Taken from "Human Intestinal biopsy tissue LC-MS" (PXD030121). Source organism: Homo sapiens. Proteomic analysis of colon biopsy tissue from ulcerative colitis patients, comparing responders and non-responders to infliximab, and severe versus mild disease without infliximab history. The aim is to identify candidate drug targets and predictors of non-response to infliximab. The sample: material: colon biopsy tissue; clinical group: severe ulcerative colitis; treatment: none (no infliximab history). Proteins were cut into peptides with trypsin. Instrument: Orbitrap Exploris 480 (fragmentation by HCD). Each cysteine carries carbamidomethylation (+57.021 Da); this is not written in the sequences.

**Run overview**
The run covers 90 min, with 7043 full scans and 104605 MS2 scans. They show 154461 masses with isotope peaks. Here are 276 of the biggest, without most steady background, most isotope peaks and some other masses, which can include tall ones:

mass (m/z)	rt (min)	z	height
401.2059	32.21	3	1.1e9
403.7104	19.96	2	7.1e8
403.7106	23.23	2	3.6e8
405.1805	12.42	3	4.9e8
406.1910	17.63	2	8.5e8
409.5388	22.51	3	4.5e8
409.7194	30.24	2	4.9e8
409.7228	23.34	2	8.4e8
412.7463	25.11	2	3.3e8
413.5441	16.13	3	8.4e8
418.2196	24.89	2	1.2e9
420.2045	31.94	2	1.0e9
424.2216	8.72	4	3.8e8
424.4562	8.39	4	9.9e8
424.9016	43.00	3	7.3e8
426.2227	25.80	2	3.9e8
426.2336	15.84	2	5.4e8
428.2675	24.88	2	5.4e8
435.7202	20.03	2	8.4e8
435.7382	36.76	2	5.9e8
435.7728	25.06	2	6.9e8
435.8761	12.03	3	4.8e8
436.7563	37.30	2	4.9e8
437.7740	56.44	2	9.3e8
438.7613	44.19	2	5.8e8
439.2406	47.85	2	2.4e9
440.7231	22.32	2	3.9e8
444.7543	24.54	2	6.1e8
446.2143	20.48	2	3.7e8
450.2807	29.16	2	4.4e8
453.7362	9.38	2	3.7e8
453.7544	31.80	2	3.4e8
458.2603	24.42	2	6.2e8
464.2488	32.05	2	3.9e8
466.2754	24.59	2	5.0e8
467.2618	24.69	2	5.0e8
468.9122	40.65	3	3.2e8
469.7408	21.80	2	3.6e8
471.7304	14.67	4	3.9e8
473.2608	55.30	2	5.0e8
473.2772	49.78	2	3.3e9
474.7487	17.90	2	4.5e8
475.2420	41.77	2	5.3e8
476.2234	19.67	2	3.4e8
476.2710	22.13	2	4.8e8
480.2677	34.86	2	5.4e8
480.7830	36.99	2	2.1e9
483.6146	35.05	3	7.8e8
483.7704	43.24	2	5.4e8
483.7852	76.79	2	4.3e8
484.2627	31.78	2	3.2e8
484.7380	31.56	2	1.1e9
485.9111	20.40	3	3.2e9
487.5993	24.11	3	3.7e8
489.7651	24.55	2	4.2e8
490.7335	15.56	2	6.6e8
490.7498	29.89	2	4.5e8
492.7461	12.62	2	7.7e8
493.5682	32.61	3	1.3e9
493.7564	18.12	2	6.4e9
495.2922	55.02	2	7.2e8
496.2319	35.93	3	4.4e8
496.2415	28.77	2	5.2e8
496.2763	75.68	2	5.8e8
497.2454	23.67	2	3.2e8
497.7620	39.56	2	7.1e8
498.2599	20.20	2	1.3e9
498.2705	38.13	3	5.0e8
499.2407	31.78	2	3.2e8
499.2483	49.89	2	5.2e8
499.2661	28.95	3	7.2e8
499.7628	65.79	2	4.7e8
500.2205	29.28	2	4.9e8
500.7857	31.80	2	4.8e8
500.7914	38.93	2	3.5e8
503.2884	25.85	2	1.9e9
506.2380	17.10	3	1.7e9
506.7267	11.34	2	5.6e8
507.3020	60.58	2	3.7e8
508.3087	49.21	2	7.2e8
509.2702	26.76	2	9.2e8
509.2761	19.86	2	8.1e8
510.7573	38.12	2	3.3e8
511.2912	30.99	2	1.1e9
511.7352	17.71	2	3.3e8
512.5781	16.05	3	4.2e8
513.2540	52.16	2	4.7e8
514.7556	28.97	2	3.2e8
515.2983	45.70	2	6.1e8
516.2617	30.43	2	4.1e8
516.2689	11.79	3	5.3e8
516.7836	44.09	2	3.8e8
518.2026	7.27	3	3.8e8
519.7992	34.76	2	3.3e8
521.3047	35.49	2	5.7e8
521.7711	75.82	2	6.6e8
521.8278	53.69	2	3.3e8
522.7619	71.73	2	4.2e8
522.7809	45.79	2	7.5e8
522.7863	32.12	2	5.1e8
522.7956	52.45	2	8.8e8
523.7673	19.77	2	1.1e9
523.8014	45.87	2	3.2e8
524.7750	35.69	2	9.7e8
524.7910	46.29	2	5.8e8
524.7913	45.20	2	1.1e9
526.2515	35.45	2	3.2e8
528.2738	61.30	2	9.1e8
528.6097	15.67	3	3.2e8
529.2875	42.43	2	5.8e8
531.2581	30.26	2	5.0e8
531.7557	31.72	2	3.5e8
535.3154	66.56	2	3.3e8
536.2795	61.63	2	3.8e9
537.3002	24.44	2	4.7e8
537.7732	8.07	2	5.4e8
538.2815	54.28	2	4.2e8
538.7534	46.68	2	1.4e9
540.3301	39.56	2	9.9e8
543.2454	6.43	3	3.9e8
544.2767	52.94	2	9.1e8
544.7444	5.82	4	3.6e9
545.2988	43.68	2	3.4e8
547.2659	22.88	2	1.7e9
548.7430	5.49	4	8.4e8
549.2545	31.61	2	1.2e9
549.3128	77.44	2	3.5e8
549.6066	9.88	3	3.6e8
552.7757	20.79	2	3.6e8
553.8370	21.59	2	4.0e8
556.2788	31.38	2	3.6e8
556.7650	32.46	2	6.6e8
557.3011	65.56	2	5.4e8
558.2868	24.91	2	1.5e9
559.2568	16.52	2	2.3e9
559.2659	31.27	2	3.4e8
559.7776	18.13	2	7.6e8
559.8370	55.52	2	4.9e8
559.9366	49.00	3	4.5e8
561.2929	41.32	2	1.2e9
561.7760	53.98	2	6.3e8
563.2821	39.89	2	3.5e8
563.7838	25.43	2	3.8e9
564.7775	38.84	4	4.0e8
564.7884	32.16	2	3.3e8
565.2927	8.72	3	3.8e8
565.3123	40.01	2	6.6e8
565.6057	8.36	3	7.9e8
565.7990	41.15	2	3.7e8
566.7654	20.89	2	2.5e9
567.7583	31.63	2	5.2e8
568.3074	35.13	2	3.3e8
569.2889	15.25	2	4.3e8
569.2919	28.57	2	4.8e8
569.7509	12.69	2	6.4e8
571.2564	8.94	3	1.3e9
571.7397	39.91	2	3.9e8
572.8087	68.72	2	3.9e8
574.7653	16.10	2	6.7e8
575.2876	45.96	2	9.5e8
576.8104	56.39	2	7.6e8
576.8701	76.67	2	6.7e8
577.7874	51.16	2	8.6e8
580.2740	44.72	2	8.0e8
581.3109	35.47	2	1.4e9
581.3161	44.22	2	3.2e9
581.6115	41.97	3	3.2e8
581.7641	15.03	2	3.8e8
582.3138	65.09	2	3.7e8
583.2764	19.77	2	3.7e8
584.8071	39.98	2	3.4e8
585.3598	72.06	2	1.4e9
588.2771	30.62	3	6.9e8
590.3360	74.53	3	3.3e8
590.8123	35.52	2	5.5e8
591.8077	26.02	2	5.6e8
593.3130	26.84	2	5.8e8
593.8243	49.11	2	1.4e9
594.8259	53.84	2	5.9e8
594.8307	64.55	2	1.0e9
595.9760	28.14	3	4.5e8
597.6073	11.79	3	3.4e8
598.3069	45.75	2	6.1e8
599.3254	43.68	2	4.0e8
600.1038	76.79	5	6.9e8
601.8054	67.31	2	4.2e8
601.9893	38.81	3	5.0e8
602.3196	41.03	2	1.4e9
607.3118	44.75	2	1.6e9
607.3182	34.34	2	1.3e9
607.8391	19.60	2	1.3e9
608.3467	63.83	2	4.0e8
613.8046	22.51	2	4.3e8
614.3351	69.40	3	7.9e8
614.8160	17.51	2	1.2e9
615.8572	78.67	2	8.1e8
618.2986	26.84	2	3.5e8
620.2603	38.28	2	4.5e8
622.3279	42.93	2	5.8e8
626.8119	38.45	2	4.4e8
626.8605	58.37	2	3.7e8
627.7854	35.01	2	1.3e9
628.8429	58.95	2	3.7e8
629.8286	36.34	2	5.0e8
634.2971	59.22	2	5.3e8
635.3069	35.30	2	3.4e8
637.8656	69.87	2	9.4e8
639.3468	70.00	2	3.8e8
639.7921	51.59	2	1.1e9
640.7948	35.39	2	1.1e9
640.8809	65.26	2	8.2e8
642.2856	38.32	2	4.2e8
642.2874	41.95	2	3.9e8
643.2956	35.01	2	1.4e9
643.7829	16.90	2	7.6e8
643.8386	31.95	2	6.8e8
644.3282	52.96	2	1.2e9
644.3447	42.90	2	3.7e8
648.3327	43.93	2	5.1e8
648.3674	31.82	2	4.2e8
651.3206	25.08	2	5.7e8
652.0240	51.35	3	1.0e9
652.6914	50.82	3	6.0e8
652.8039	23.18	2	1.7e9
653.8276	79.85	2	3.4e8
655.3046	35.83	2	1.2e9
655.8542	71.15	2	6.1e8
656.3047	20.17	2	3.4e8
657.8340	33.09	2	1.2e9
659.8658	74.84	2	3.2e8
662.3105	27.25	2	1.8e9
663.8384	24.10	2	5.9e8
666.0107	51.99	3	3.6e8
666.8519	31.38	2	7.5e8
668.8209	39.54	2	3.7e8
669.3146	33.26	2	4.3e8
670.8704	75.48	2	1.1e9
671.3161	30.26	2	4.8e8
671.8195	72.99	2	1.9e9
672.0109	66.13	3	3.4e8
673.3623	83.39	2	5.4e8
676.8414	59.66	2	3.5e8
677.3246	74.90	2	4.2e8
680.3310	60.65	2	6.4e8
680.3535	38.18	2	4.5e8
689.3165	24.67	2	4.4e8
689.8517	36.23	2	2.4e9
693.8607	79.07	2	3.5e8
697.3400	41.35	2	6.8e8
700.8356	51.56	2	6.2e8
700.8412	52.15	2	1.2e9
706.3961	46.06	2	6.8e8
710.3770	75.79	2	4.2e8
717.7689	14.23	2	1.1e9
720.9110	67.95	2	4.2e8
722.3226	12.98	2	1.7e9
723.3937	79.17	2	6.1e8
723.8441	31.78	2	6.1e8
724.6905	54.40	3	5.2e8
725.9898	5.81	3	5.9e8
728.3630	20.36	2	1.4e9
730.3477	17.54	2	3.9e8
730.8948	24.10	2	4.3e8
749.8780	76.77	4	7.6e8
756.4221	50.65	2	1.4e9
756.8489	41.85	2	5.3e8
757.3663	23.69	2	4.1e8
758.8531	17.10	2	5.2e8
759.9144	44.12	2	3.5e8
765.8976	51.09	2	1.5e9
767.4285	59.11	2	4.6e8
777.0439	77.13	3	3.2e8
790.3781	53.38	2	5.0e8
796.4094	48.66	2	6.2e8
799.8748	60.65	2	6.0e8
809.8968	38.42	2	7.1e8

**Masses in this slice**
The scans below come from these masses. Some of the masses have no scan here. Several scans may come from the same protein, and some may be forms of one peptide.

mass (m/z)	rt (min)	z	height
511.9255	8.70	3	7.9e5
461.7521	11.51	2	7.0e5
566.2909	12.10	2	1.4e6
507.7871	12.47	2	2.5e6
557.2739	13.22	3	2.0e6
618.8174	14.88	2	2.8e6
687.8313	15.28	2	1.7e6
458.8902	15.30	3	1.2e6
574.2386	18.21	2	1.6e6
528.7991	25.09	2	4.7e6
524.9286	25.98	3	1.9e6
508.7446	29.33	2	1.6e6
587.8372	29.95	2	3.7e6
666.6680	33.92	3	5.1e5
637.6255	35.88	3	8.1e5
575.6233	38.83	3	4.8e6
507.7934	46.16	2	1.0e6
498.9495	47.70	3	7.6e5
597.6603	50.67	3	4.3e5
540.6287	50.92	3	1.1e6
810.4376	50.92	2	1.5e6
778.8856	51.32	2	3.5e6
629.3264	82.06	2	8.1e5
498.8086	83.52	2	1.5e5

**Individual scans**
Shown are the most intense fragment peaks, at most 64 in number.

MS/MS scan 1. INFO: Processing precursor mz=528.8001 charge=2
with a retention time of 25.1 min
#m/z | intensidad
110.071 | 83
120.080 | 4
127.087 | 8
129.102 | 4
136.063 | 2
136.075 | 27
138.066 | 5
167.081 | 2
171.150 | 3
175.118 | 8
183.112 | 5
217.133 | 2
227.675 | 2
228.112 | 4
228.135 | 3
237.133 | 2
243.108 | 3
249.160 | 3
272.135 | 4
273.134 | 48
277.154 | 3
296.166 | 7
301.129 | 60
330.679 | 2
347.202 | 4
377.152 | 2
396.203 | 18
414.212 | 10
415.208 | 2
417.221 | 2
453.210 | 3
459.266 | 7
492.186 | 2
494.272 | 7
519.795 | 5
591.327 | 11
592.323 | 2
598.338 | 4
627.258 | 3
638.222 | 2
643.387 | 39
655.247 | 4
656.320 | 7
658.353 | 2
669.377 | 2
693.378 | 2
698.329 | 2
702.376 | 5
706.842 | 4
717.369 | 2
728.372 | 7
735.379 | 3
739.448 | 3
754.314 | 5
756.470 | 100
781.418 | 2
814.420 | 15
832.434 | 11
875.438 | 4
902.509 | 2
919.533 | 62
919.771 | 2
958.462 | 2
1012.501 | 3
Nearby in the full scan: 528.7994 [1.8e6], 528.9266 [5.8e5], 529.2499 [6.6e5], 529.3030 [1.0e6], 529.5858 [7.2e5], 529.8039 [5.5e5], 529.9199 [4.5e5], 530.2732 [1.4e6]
Top hit: HYLLAAVNR
Reliability: 99%
Source protein: Tetratricopeptide repeat protein 9C (TTC9C, Q8N5M4)
Peak assignments:
mz,ion
110.071,Imm-H
136.075,Imm-Y
175.118,y(1)
249.160,internal YL-CO
272.135,y(2)-NH3
273.134,a(2)
277.154,internal YL
301.129,b(2)
396.203,b(3)-H2O
414.212,b(3)
459.266,y(4)
519.795,parent-H2O++
598.338,b(5)
643.387,y(6)
739.448,y(7)-NH3
756.470,y(7)
902.509,y(8)-NH3
919.533,y(8)

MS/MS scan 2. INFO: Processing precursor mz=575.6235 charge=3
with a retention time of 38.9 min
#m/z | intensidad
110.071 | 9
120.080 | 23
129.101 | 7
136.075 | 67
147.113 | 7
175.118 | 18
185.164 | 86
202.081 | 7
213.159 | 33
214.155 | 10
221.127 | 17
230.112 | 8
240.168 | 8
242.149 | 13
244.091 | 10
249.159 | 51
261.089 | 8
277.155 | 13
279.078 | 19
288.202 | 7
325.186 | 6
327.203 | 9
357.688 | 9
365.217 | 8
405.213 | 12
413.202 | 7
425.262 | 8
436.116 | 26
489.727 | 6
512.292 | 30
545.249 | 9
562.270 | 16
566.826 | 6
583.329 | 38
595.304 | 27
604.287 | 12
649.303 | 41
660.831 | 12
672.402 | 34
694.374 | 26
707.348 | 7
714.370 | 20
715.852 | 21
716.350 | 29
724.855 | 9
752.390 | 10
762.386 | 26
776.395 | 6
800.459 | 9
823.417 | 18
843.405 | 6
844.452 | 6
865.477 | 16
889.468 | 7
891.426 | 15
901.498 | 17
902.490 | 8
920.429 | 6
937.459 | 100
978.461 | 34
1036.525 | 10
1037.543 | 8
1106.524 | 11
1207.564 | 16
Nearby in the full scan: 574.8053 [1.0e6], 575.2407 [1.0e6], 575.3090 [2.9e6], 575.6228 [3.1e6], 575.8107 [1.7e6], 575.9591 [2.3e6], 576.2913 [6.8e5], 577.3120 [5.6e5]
Top hit: YLQLTQSELSSYHR
Reliability: 99%
Source protein: Tetratricopeptide repeat protein 9C (TTC9C, Q8N5M4)
Peak assignments:
mz,ion
110.071,Imm-H
136.075,Imm-Y
175.118,y(1)
249.159,a(2)
277.155,b(2)
405.213,b(3)
489.727,y(8)++
545.249,y(4)-NH3
562.270,y(4)
604.287,y(10)++
649.303,y(5)
660.831,y(11)++
715.852,y(12)-H2O++
716.350,y(12)-NH3++
724.855,y(12)++
762.386,y(6)
891.426,y(7)
978.461,y(8)
1106.524,y(9)
1207.564,y(10)

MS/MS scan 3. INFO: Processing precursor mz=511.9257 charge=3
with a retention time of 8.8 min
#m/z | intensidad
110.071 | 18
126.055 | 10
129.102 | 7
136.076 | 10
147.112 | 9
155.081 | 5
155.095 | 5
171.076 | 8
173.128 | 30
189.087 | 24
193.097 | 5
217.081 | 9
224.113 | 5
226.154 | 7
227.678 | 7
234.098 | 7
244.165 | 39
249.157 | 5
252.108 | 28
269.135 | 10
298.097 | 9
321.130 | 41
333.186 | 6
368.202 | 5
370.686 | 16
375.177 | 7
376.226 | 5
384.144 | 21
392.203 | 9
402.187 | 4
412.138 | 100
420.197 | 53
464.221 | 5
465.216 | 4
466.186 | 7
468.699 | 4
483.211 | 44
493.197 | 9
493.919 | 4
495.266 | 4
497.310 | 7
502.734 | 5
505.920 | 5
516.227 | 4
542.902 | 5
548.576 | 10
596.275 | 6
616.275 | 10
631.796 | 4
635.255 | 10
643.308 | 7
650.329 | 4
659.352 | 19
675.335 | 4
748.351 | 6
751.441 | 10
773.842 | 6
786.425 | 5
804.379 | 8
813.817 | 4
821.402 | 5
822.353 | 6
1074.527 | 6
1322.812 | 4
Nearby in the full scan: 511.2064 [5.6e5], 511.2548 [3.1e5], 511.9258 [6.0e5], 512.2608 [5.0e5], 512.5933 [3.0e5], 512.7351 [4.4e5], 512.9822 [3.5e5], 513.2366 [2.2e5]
Top hit: SEGSHHITSTPGVPK
Reliability: 99%
Source protein: Signal-induced proliferation-associated 1-like protein 1 (SIPA1L1, O43166)
Peak assignments:
mz,ion
110.071,Imm-H
129.102,y(1)-H2O
147.112,y(1)
189.087,a(2)
217.081,b(2)
226.154,y(2)-H2O
244.165,y(2)
249.157,y(5)++
497.310,y(5)
505.920,parent-H2O+++
596.275,b(12)++
635.255,b(6)
659.352,y(13)++
748.351,b(7)
786.425,y(8)

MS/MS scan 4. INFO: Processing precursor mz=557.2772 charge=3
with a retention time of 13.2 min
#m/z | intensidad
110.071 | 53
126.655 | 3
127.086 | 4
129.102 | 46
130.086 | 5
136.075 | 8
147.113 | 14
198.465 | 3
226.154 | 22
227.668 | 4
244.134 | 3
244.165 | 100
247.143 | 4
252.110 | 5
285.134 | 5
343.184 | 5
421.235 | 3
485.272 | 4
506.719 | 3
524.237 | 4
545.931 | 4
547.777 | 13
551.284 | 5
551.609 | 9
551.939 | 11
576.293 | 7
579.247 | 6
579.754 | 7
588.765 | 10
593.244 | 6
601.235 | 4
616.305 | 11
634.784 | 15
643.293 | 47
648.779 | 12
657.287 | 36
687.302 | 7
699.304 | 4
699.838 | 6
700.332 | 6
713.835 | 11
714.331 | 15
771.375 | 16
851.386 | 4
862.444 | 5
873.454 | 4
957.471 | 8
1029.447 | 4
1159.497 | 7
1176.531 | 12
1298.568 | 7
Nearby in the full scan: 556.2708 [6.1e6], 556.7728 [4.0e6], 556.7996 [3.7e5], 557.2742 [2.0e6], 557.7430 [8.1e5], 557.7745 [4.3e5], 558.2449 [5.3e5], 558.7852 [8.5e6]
Top hit: KYFHHNSDFHIPK
Reliability: 99%
Source protein: Low affinity immunoglobulin gamma Fc region receptor III-B (FCGR3B, O75015)
Peak assignments:
mz,ion
110.071,Imm-H
129.102,y(1)-H2O
130.086,y(1)-NH3
136.075,Imm-Y
147.113,y(1)
226.154,y(2)-H2O
244.165,y(2)
252.110,internal HN
285.134,internal FH
506.719,b(8)-NH3++
547.777,y(9)++
551.284,parent-H2O+++
551.609,parent-NH3+++
551.939,parent-NH3+++ M+1
576.293,b(4)
579.754,b(9)-H2O++
588.765,b(9)++
616.305,y(10)++
648.779,b(10)-NH3++
657.287,b(10)++
713.835,b(11)++
714.331,b(11)++ M+1
771.375,y(12)++
957.471,y(8)
1029.447,b(8)
1159.497,b(9)-NH3
1176.531,b(9)

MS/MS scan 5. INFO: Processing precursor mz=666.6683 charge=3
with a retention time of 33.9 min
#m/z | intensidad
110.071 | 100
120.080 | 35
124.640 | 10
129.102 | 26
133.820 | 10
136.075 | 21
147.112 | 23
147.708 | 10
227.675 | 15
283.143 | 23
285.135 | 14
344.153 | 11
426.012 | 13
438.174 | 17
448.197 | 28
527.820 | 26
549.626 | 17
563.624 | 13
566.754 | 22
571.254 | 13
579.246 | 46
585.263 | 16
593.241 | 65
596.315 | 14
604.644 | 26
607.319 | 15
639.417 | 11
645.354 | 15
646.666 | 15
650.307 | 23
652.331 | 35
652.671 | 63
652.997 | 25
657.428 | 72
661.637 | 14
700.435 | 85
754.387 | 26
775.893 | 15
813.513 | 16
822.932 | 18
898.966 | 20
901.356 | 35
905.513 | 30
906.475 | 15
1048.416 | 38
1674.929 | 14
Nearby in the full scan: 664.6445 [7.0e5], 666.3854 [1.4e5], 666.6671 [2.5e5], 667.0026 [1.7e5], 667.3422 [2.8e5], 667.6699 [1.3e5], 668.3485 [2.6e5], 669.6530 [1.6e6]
Top hit: YFHHNSDFHIPK[+43.0058]ATLK
Reliability: 30%
Source protein: Low affinity immunoglobulin gamma Fc region receptor III-B (FCGR3B, O75015), if the peptide is right
Peak assignments:
mz,ion
110.071,Imm-H
120.080,Imm-F
129.102,y(1)-H2O
136.075,Imm-Y
147.112,y(1)
283.143,a(2)
285.135,internal FH
448.197,b(3)
585.263,b(4)
593.241,b(9)++
700.435,y(6)
775.893,y(13)++
813.513,y(7)
901.356,b(7)
1048.416,b(8)

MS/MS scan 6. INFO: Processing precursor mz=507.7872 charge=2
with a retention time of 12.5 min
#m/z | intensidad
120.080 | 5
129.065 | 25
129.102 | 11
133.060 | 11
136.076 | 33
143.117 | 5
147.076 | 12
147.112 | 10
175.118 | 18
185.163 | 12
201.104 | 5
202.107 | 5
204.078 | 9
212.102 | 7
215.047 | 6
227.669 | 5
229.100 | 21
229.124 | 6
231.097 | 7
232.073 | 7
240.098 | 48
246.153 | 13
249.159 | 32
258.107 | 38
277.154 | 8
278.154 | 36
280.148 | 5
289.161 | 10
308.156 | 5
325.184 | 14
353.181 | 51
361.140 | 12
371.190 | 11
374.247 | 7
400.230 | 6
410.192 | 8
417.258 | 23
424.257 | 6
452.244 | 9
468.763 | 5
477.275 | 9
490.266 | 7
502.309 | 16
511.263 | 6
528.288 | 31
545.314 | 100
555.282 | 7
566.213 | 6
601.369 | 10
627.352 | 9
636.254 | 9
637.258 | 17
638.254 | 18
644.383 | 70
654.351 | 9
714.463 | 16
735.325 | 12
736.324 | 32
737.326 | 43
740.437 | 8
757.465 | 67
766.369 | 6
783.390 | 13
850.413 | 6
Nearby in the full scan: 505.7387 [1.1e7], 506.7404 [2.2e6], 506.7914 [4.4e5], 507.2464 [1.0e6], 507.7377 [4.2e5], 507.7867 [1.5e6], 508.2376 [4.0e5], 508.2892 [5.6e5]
Top hit: EQLVQK[+43.0058]AR
Reliability: 90%
Source protein: 14-3-3 protein gamma (YWHAG, P61981)
Peak assignments:
mz,ion
175.118,y(1)
240.098,b(2)-H2O
246.153,y(2)
258.107,b(2)
353.181,b(3)-H2O
371.190,b(3)
400.230,y(3)-NH3
417.258,y(3)
452.244,b(4)-H2O
528.288,y(4)-NH3
545.314,y(4)
627.352,y(5)-NH3
644.383,y(5)
740.437,y(6)-NH3
757.465,y(6)

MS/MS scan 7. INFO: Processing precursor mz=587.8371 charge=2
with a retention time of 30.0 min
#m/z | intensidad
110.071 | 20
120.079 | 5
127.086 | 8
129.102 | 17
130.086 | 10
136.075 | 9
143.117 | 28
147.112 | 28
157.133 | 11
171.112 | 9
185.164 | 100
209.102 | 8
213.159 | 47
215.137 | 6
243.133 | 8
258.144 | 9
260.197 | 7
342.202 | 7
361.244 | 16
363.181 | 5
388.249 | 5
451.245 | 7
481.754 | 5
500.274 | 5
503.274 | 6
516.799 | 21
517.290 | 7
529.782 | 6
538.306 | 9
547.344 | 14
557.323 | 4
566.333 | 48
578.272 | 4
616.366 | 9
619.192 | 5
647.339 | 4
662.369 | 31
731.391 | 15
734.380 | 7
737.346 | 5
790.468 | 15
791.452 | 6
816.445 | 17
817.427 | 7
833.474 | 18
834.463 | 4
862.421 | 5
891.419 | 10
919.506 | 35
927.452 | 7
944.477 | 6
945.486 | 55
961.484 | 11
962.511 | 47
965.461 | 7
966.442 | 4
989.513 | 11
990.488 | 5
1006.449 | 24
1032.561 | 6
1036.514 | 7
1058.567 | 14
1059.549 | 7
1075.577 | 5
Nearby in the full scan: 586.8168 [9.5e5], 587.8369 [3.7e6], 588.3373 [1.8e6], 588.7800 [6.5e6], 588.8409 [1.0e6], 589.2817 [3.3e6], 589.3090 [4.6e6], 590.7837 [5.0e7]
Top hit: VLEK[+43.0058]DSVTLK
Reliability: 90%
Source protein: Low affinity immunoglobulin gamma Fc region receptor III-B (FCGR3B, O75015) (or a close relative)
Peak assignments:
mz,ion
129.102,y(1)-H2O
130.086,y(1)-NH3
147.112,y(1)
185.164,a(2)
213.159,b(2)
215.137,internal TL
243.133,internal LE
260.197,y(2)
342.202,b(3)
361.244,y(3)
481.754,y(8)++
529.782,y(9)-NH3++
538.306,y(9)++
547.344,y(5)
662.369,y(6)
816.445,y(7)-NH3
833.474,y(7)
945.486,y(8)-NH3
962.511,y(8)
1058.567,y(9)-NH3

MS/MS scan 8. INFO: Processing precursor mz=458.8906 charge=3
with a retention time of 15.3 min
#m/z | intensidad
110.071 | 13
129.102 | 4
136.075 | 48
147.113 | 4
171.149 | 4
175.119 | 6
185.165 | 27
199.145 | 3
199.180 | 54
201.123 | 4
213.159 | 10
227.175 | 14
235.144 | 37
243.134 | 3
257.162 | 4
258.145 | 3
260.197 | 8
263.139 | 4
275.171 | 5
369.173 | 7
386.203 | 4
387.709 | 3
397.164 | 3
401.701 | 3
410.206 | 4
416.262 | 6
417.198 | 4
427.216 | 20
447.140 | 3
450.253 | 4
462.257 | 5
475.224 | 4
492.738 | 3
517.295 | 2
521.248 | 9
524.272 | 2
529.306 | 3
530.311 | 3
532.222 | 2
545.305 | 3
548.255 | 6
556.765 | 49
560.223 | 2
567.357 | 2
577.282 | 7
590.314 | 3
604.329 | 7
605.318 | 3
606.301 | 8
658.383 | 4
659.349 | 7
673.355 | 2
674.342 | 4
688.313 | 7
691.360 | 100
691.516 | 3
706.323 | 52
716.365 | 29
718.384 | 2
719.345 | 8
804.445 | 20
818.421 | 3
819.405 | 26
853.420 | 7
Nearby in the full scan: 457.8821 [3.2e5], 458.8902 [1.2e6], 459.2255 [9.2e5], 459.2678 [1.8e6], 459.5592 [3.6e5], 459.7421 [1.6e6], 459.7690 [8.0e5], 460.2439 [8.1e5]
Top hit: YVAGMHGNEALGR
Reliability: 99%
Source protein: Probable carboxypeptidase X1 (CPXM1, Q96SM3)
Peak assignments:
mz,ion
110.071,Imm-H
136.075,Imm-Y
175.119,y(1)
235.144,a(2)
263.139,b(2)
397.164,internal AGMH
416.262,y(4)
427.216,y(8)++
492.738,y(9)++
521.248,y(10)++
545.305,y(5)
548.255,y(11)-NH3++
556.765,y(11)++
606.301,y(12)++
659.349,y(6)
716.365,y(7)
853.420,y(8)
Likely co-fragmented peptide: IISSIEQK/2 at m/z 459.27, with y(1) 147.113, b(2) 227.175, y(2) 275.171, y(4) 517.295, y(5) 604.329, y(6) 691.360, y(7) 804.445

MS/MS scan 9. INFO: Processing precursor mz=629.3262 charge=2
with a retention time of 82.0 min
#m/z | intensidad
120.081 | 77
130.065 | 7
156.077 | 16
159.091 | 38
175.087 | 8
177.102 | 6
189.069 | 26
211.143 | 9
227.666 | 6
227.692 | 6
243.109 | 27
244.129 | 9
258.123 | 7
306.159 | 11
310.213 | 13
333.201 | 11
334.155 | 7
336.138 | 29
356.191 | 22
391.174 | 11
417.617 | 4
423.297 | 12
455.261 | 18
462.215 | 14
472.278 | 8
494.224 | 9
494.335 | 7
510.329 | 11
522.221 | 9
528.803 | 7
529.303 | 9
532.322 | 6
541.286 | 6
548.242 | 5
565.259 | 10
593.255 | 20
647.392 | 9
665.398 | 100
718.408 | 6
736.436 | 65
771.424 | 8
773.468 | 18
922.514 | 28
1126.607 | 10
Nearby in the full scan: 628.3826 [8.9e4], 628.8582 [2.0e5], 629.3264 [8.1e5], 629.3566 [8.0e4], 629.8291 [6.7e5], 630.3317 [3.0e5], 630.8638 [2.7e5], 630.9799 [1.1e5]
Top hit: MGFWAPLVLSH
Reliability: 99%
Source protein: Charged multivesicular body protein 7 (CHMP7, Q8WUX9)
Peak assignments:
mz,ion
120.081,Imm-F
156.077,y(1)
159.091,Imm-W
189.069,b(2)
211.143,internal PL
243.109,y(2)
258.123,internal WA
306.159,internal FW-CO
310.213,internal PLV
333.201,y(6)++
334.155,internal FW
336.138,b(3)
356.191,y(3)
391.174,internal GFW
423.297,internal PLVL
455.261,y(4)
462.215,internal GFWA
494.224,a(4)
510.329,internal PLVLS
522.221,b(4)
565.259,a(5)
593.255,b(5)
647.392,y(6)-H2O
665.398,y(6)
736.436,y(7)
922.514,y(8)
1126.607,y(10)

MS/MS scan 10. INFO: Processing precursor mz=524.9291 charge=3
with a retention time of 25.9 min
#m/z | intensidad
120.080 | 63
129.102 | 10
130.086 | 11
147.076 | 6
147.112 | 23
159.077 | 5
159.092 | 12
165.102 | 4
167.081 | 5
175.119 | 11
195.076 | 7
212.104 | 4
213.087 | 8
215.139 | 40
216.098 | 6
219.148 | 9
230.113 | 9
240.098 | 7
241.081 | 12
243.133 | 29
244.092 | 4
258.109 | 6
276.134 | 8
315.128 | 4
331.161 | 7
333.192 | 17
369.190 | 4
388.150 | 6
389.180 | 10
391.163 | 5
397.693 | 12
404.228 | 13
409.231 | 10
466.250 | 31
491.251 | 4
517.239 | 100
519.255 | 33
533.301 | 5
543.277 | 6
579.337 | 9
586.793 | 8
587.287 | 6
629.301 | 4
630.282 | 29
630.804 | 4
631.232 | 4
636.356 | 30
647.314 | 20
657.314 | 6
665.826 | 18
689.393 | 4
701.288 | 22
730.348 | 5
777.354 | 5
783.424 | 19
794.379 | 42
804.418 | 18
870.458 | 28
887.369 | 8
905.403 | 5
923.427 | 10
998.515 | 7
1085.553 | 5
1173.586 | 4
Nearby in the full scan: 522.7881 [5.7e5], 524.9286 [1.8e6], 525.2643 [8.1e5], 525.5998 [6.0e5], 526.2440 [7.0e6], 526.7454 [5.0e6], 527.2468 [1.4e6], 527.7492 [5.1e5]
Top hit: LEASSSQSFGLGPHR
Reliability: 99%
Source protein: Probable carboxypeptidase X1 (CPXM1, Q96SM3)
Peak assignments:
mz,ion
120.080,Imm-F
159.077,internal AS
175.119,y(1)
215.139,a(2)
216.098,internal SQ
243.133,b(2)
409.231,y(3)
466.250,y(4)
491.251,y(9)-NH3++
519.255,parent-NH3+++
543.277,y(10)++
579.337,y(5)
586.793,y(11)++
636.356,y(6)
657.314,y(13)-NH3++
665.826,y(13)++
730.348,y(14)++
783.424,y(7)
870.458,y(8)
998.515,y(9)
1085.553,y(10)

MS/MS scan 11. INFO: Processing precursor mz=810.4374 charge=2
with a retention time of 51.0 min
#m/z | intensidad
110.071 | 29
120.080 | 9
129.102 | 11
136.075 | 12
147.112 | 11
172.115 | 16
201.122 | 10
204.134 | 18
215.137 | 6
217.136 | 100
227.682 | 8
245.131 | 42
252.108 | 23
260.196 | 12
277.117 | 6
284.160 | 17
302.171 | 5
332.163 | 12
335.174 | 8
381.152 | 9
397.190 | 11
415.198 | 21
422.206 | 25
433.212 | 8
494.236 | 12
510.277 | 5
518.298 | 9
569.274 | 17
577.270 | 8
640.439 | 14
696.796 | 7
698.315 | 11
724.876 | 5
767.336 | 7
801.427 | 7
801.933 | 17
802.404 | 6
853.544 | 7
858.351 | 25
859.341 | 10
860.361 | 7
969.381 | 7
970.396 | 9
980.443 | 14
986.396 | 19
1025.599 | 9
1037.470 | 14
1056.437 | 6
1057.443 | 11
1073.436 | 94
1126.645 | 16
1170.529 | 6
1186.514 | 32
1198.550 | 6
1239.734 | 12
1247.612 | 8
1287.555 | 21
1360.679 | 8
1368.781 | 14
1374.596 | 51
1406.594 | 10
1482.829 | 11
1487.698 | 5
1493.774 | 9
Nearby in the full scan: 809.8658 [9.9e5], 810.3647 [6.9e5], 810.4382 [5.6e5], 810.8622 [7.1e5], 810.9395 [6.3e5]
Top hit: HNELTGDNVGPLILK
Reliability: 99%
Source protein: CDGSH iron-sulfur domain-containing protein 2 (CISD2, Q8N5K1)
Peak assignments:
mz,ion
110.071,Imm-H
129.102,y(1)-H2O
147.112,y(1)
252.108,b(2)
260.196,y(2)
381.152,b(3)
494.236,b(4)
577.270,b(5)-H2O
640.439,y(6)
767.336,b(7)
801.427,parent-H2O++
801.933,parent-NH3++
853.544,y(8)
980.443,b(9)
1025.599,y(10)
1037.470,b(10)
1126.645,y(11)
1239.734,y(12)
1247.612,b(12)
1360.679,b(13)
1368.781,y(13)
1482.829,y(14)

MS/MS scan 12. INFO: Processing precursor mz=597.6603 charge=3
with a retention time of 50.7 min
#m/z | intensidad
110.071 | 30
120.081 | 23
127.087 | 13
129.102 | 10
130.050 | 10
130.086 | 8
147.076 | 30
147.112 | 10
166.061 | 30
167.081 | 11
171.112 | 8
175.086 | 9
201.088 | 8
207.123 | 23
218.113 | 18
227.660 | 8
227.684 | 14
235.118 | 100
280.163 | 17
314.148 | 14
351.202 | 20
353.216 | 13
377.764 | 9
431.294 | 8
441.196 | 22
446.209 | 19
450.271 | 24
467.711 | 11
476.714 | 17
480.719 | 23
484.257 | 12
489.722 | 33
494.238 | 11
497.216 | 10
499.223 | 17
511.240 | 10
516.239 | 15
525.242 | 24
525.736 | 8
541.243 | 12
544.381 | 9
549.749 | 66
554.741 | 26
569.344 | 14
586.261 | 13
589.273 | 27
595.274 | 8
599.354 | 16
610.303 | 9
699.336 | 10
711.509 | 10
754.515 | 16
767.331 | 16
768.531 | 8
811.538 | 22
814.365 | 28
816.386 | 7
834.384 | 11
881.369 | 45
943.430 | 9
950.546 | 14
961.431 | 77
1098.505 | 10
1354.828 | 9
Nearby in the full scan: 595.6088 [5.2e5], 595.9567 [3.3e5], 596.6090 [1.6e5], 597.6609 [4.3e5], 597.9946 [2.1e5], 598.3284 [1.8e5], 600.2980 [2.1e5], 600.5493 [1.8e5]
Relative to scan 11, this peptide measures about 171.10 Da heavier. The peaks in common include that scan's b(4), b(7) and y(1). Moved by the same mass: scan 11's y(2) to 431.294 (y(3) here), y(6) to 811.538 (y(7) here).
Top hit: HNELTGDNVGPLILK[+43.0058]K
Reliability: 90%
Source protein: CDGSH iron-sulfur domain-containing protein 2 (CISD2, Q8N5K1)
Peak assignments:
mz,ion
110.071,Imm-H
129.102,y(1)-H2O
130.086,y(1)-NH3
147.112,y(1)
377.764,y(6)++
431.294,y(3)
441.196,b(8)++
494.238,b(4)
544.381,y(4)
595.274,b(5)
754.515,y(6)
767.331,b(7)
811.538,y(7)
881.369,b(8)

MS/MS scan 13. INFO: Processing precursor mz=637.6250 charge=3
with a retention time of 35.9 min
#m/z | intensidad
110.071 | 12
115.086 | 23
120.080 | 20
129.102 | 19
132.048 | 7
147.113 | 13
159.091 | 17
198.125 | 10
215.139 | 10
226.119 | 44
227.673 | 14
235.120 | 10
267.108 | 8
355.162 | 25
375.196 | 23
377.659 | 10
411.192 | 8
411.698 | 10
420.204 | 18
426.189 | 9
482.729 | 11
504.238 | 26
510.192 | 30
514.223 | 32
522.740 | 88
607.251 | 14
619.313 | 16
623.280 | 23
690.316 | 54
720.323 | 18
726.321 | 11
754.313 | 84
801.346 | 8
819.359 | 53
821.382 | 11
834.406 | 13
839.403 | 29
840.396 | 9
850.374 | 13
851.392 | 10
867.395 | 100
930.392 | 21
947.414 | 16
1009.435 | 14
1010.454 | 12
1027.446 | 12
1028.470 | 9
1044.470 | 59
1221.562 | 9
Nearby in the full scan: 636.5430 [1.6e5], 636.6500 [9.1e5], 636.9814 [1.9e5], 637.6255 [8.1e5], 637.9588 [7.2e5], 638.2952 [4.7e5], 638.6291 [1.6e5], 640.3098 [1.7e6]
Top hit: FPHENELPQEWENNK
Reliability: 99%
Source protein: Probable carboxypeptidase X1 (CPXM1, Q96SM3)
Peak assignments:
mz,ion
110.071,Imm-H
120.080,Imm-F
129.102,y(1)-H2O
147.113,y(1)
159.091,Imm-W
198.125,internal PQ-CO
226.119,internal PQ
267.108,internal HE
355.162,internal PQE
375.196,y(3)
377.659,b(6)++
482.729,b(8)++
504.238,y(4)
510.192,internal HENE
514.223,y(8)-NH3++
522.740,y(8)++
607.251,b(5)-H2O
690.316,y(5)
720.323,internal PHENEL
726.321,a(6)
754.313,b(6)
801.346,y(6)-H2O
819.359,y(6)
839.403,a(7)
850.374,b(7)-NH3
867.395,b(7)
930.392,y(7)-NH3
947.414,y(7)
1027.446,y(8)-NH3
1044.470,y(8)
1221.562,b(10)

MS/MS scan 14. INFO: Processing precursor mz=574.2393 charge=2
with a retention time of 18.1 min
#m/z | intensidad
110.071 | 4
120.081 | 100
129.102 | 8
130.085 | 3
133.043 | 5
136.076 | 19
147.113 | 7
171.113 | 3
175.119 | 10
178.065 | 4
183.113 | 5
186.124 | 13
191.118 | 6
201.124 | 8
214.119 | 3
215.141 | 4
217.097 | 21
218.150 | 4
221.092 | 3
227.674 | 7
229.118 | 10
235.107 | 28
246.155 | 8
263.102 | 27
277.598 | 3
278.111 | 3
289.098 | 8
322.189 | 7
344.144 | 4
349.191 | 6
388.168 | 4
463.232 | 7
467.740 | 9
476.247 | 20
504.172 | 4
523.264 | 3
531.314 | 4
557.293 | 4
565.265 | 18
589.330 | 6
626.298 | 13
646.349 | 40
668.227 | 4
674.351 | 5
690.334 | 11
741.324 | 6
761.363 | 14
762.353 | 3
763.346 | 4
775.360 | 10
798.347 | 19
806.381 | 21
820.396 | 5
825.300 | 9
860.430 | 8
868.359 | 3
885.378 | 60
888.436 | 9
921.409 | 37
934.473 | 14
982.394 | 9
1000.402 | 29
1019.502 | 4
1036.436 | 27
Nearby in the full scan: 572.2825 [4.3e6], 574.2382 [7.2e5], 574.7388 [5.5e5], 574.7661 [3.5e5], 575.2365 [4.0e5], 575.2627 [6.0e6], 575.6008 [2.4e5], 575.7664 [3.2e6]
Top hit: FDSGDYNMAK
Reliability: 99%
Source protein: Alpha-endosulfine (ENSA, O43768) (or a close relative)
Peak assignments:
mz,ion
120.081,Imm-F
129.102,y(1)-H2O
130.085,y(1)-NH3
136.076,Imm-Y
147.113,y(1)
201.124,y(2)-NH3
218.150,y(2)
235.107,a(2)
263.102,b(2)
278.111,internal YN
349.191,y(3)
463.232,y(4)
504.172,b(5)-H2O
626.298,y(5)
741.324,y(6)
798.347,y(7)
868.359,y(8)-NH3
885.378,y(8)
982.394,y(9)-H2O
1000.402,y(9)

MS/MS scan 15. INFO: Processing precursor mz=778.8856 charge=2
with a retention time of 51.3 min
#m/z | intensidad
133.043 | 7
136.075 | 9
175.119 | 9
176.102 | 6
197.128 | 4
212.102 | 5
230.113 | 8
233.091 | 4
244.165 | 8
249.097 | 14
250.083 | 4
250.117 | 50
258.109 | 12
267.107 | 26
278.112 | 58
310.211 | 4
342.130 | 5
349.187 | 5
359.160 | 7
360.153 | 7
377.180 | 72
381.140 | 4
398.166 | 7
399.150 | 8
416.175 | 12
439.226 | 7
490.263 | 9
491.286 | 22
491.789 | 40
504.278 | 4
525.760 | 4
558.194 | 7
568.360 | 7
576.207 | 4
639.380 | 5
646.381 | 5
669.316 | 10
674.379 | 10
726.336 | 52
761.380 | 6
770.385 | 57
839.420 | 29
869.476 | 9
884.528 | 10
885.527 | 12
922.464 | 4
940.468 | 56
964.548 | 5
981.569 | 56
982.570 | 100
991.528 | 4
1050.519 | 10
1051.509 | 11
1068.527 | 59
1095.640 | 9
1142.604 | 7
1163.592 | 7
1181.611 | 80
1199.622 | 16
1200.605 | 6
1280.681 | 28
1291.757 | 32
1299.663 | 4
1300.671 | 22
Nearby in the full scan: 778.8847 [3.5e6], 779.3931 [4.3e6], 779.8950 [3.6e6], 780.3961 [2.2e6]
Top hit: QETGCPPLGLESLR
Reliability: 99%
Source protein: Probable carboxypeptidase X1 (CPXM1, Q96SM3)
Peak assignments:
mz,ion
133.043,Imm-C(cam)
175.119,y(1)
230.113,a(2)
258.109,b(2)
342.130,b(3)-NH3
359.160,b(3)
398.166,b(4)-H2O
399.150,b(4)-NH3
416.175,b(4)
491.286,y(9)++
504.278,y(4)
558.194,b(5)-H2O
576.207,b(5)
674.379,y(6)
770.385,parent-NH3++
884.528,y(8)
964.548,y(9)-NH3
981.569,y(9)
1181.611,y(11)-NH3
1299.663,y(12)

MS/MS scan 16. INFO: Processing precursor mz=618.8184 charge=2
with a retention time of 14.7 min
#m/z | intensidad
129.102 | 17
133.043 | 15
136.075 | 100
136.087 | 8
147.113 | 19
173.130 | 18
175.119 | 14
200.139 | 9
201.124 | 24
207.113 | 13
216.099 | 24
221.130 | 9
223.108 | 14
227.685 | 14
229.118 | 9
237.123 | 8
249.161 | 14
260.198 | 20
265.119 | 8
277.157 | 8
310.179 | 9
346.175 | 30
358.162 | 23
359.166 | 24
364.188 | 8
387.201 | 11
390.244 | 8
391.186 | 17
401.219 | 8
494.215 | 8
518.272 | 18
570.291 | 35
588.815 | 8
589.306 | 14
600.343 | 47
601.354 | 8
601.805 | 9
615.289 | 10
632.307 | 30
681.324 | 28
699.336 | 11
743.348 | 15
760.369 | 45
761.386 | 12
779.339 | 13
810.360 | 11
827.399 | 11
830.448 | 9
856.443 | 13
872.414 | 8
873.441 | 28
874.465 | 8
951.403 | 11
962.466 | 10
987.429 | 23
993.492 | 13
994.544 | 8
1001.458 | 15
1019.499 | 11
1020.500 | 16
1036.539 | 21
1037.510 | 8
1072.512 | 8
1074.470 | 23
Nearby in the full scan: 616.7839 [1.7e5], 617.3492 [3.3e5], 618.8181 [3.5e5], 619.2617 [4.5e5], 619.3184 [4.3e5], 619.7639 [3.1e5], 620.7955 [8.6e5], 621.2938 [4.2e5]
Top hit: VTYLQNGK[+43.0058]DR
Reliability: 90%
Source protein: Low affinity immunoglobulin gamma Fc region receptor III-B (FCGR3B, O75015)
Peak assignments:
mz,ion
136.075,Imm-Y
173.130,a(2)
175.119,y(1)
201.124,b(2)
346.175,b(3)-H2O
364.188,b(3)
518.272,y(4)
615.289,y(5)-NH3
632.307,y(5)
743.348,y(6)-NH3
760.369,y(6)
856.443,y(7)-NH3
873.441,y(7)
1019.499,y(8)-NH3

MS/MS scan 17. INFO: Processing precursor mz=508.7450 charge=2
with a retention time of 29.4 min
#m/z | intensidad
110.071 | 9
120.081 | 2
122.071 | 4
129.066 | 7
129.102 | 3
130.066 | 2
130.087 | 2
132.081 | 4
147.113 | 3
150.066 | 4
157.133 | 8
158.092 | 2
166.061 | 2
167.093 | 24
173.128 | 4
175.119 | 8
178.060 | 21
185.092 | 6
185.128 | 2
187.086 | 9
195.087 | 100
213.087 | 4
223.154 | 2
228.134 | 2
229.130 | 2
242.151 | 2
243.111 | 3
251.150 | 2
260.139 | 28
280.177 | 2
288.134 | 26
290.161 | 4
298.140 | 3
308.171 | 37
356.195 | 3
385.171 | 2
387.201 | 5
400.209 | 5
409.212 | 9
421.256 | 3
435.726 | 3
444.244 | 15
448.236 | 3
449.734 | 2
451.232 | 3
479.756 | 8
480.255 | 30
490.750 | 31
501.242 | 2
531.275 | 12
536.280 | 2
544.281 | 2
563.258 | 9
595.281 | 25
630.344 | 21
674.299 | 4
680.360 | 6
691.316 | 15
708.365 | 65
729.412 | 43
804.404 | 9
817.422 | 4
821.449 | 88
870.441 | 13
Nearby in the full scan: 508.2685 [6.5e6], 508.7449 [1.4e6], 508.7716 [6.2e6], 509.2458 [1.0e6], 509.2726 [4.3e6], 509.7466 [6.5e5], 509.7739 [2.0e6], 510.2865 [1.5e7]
Top hit: DPLQDICR
Reliability: 90%
Source protein: Glucose 1,6-bisphosphate synthase (PGM2L1, Q6PCE3)
Peak assignments:
mz,ion
158.092,y(1)-NH3
175.119,y(1)
185.092,a(2)
213.087,b(2)
448.236,y(3)
451.232,y(7)++
563.258,y(4)
674.299,y(5)-NH3
691.316,y(5)
804.404,y(6)
Likely co-fragmented peptide: GHLLDSFAR/2 at m/z 508.27, with b(2) 195.087, b(3) 308.171, b(4) 421.256, y(4) 480.255, b(5) 536.280, y(5) 595.281, y(6) 708.365, y(7) 821.449

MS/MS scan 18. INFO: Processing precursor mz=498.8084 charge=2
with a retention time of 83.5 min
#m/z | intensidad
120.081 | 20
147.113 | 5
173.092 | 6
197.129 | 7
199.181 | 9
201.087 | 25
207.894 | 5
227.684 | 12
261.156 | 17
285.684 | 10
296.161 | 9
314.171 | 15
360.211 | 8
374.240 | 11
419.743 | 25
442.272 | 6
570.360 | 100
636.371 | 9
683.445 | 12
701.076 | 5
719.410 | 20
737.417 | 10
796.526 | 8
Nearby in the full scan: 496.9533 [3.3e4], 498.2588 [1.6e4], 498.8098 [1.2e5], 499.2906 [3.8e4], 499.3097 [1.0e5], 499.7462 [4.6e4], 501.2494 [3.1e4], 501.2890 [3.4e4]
Top hit: EALIPVINK
Reliability: 99%
Source protein: Dynamin-1-like protein (DNM1L, O00429)
Peak assignments:
mz,ion
147.113,y(1)
173.092,a(2)
197.129,internal PV
201.087,b(2)
261.156,y(2)
285.684,y(5)++
296.161,b(3)-H2O
314.171,b(3)
374.240,y(3)
570.360,y(5)
683.445,y(6)
796.526,y(7)

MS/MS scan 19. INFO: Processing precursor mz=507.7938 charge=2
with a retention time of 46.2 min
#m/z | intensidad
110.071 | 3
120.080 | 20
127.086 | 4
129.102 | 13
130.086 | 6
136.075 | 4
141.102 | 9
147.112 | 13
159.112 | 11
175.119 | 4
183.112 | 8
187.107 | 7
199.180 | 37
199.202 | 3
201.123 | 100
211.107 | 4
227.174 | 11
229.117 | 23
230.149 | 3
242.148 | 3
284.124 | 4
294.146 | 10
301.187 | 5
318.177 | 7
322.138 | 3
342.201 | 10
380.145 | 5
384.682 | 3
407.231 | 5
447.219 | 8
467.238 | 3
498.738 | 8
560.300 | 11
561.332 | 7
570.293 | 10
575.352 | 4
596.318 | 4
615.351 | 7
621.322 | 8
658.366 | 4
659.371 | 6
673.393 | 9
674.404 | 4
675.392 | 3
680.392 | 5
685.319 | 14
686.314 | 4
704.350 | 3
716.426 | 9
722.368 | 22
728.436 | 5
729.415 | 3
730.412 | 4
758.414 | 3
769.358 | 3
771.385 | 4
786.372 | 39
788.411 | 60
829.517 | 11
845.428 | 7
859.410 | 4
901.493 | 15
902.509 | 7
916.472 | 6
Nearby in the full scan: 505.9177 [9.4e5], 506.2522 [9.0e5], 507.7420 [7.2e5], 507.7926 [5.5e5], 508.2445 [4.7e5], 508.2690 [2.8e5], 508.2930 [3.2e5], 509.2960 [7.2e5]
Top hit: IIDLLENGK
Reliability: 99%
Source protein: Glucose 1,6-bisphosphate synthase (PGM2L1, Q6PCE3)
Peak assignments:
mz,ion
129.102,y(1)-H2O
130.086,y(1)-NH3
147.112,y(1)
187.107,y(2)-NH3
199.180,a(2)
227.174,b(2)
318.177,y(3)
342.201,b(3)
447.219,y(4)
560.300,y(5)
673.393,y(6)
771.385,y(7)-NH3
788.411,y(7)
901.493,y(8)

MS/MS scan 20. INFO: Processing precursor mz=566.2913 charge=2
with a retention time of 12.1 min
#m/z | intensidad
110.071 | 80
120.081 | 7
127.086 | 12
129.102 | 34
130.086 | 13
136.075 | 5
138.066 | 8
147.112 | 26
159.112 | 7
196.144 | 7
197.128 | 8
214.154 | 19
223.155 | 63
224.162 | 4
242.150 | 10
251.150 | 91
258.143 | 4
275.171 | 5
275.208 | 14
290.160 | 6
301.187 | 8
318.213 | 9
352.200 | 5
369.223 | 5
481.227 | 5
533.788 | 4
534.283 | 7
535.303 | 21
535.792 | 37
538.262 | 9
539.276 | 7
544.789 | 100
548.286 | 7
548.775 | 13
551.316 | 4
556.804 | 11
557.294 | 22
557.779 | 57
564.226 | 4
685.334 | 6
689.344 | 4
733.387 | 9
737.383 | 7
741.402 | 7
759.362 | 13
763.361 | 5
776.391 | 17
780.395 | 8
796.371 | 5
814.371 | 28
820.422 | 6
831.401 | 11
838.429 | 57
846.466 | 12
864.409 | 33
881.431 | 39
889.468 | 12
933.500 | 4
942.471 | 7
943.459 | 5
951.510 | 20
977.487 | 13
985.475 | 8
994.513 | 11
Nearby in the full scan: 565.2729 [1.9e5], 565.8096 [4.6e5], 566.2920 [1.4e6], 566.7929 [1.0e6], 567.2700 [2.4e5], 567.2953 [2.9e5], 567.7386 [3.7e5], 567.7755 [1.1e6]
Top hit: HLTGEFEK[+43.0058]K
Reliability: 90%
Source protein: GTP-binding nuclear protein Ran (RAN, P62826)
Peak assignments:
mz,ion
110.071,Imm-H
120.081,Imm-F
129.102,y(1)-H2O
130.086,y(1)-NH3
147.112,y(1)
223.155,a(2)
251.150,b(2)
301.187,y(2)-NH3
318.213,y(2)
352.200,b(3)
538.262,b(5)
557.294,parent-H2O++
557.779,parent-NH3++
685.334,b(6)
763.361,y(6)-NH3
780.395,y(6)
796.371,b(7)-H2O
814.371,b(7)
864.409,y(7)-NH3
881.431,y(7)
977.487,y(8)-NH3
985.475,b(8)
994.513,y(8)

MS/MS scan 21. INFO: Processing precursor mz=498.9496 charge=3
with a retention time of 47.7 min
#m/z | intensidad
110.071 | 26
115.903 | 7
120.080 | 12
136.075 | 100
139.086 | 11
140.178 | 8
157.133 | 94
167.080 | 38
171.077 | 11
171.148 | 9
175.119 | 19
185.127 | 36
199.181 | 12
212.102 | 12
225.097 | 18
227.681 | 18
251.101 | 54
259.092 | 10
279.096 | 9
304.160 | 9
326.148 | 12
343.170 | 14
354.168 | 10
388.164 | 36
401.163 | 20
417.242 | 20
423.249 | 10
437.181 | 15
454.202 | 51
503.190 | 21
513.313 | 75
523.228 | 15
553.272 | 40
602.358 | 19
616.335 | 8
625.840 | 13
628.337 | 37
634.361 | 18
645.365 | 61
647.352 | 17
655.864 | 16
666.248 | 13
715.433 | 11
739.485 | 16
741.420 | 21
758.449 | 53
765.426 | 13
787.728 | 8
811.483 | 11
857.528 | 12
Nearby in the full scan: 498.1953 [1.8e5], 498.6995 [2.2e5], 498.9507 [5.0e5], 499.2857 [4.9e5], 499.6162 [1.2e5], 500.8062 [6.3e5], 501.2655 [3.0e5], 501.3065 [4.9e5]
Top hit: AIPNNQVLGK[+43.0058]IER
Reliability: 90%
Source protein: Endothelial differentiation-related factor 1 (EDF1, O60869)
Peak assignments:
mz,ion
157.133,a(2)
175.119,y(1)
185.127,b(2)
304.160,y(2)
326.148,internal PNN
417.242,y(3)
454.202,internal PNNQ
553.272,internal PNNQV
628.337,y(5)-NH3
645.365,y(5)
647.352,y(11)-NH3++
655.864,y(11)++
741.420,y(6)-NH3
758.449,y(6)
857.528,y(7)

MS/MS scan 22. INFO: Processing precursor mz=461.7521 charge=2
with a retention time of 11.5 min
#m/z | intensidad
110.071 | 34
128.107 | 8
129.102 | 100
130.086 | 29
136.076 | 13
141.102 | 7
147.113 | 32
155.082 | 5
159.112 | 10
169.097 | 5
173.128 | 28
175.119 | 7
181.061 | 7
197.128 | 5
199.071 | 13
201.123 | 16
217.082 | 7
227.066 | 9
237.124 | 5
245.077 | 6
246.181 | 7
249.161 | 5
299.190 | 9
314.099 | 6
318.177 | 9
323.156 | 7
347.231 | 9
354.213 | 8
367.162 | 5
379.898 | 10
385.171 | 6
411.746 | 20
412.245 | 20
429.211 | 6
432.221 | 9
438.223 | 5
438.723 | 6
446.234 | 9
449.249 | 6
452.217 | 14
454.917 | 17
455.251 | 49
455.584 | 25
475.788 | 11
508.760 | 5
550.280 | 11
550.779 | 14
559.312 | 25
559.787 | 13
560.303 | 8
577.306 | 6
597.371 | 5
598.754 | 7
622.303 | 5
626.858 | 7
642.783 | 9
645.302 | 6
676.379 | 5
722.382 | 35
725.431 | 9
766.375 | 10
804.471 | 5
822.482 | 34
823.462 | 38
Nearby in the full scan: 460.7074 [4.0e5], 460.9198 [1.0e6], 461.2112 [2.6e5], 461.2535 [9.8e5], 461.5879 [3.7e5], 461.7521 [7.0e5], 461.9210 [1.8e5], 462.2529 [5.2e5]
Relative to scan 16, the neutral mass is about 314.13 Da lighter. Shared peaks include that scan's b(2). Moved by the same mass: scan 16's y(5) to 318.177 (y(3) here), y(6) to 446.234 (y(4) here).
Top hit: VTYLQNGK
Reliability: 95%
Source protein: Low affinity immunoglobulin gamma Fc region receptor III-B (FCGR3B, O75015) (or a close relative)
Peak assignments:
mz,ion
129.102,y(1)-H2O
130.086,y(1)-NH3
136.076,Imm-Y
147.113,y(1)
173.128,a(2)
201.123,b(2)
318.177,y(3)
429.211,y(4)-NH3
446.234,y(4)
722.382,y(6)
Likely co-fragmented peptide: EDSVKPGAHLTVK/3 at m/z 460.92, with b(2) 245.077, y(2) 246.181, y(3) 347.231, y(5) 597.371, y(7) 725.431, y(8) 822.482

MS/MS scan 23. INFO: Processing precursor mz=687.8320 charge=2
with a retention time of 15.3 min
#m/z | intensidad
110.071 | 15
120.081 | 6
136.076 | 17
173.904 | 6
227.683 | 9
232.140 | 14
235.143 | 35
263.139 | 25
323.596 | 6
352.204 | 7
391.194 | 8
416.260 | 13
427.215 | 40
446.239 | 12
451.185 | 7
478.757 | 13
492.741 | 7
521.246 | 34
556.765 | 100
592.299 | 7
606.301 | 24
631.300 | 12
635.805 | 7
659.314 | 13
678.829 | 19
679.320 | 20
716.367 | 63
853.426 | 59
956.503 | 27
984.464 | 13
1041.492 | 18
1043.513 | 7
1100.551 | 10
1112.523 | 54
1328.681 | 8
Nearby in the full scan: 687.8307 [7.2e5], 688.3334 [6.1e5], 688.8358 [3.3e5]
Same neutral mass as scan 8, at another charge and at about the same time. The peaks in common include scan 8's y(4), y(7), y(8), y(8)++, y(9)++, y(10)++, y(11)++ and y(12)++.
Top hit: YVAGMHGNEALGR
Reliability: 99%
Source protein: Probable carboxypeptidase X1 (CPXM1, Q96SM3)
Peak assignments:
mz,ion
110.071,Imm-H
136.076,Imm-Y
232.140,y(2)
235.143,a(2)
263.139,b(2)
391.194,b(4)
416.260,y(4)
427.215,y(8)++
492.741,y(9)++
521.246,y(10)++
556.765,y(11)++
606.301,y(12)++
678.829,parent-H2O++
679.320,parent-NH3++
716.367,y(7)
853.426,y(8)
984.464,y(9)
1041.492,y(10)
1112.523,y(11)

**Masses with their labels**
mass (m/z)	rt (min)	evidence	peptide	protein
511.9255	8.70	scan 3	SEGSHHITSTPGVPK	SIPA1L1
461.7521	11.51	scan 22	VTYLQNGK	FCGR3B (or a close relative)
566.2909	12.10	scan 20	HLTGEFEK[+43.0058]K	RAN
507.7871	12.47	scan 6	EQLVQK[+43.0058]AR	YWHAG
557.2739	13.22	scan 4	KYFHHNSDFHIPK	FCGR3B
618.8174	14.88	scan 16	VTYLQNGK[+43.0058]DR	FCGR3B
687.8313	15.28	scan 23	YVAGMHGNEALGR	CPXM1
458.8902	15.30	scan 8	YVAGMHGNEALGR	CPXM1
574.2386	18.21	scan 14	FDSGDYNMAK	ENSA (or a close relative)
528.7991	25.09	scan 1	HYLLAAVNR	TTC9C
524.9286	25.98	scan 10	LEASSSQSFGLGPHR	CPXM1
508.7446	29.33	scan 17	DPLQDICR	PGM2L1
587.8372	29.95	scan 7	VLEK[+43.0058]DSVTLK	FCGR3B (or a close relative)
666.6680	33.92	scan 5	YFHHNSDFHIPK[+43.0058]ATLK (only a guess)	FCGR3B, if the peptide is right
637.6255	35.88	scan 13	FPHENELPQEWENNK	CPXM1
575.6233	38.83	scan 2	YLQLTQSELSSYHR	TTC9C
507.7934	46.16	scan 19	IIDLLENGK	PGM2L1
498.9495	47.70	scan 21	AIPNNQVLGK[+43.0058]IER	EDF1
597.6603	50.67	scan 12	HNELTGDNVGPLILK[+43.0058]K	CISD2
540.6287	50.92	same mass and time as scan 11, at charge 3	HNELTGDNVGPLILK	CISD2
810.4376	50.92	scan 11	HNELTGDNVGPLILK	CISD2
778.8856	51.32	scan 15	QETGCPPLGLESLR	CPXM1
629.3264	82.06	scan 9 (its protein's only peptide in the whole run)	MGFWAPLVLSH	CHMP7 (rests on one peptide)
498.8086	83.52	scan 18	EALIPVINK	DNM1L

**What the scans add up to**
- Scans 1 and 2: 2 peptides of Tetratricopeptide repeat protein 9C (TTC9C, Q8N5M4). These scans cover residues 129-137 and 147-160 of its 171 residues.
- Scans 4, 7, 16 and 22: 4 peptides of Low affinity immunoglobulin gamma Fc region receptor III-B (FCGR3B, O75015). These scans cover residues 37-46 and 139-161 of its 233 residues. 2 of the peptides could also come from a close relative. Scan 5 may belong here too.
- Scans 8, 10, 13, 15 and 23: 4 peptides of Probable carboxypeptidase X1 (CPXM1, Q96SM3). These scans cover residues 111-124, 130-144, 355-367 and 597-611 of its 734 residues.
- Scans 11 and 12: 2 peptides of CDGSH iron-sulfur domain-containing protein 2 (CISD2, Q8N5K1). These scans cover residues 117-132 of its 135 residues.
- Scans 17 and 19: 2 peptides of Glucose 1,6-bisphosphate synthase (PGM2L1, Q6PCE3). These scans cover residues 230-237 and 419-427 of its 622 residues.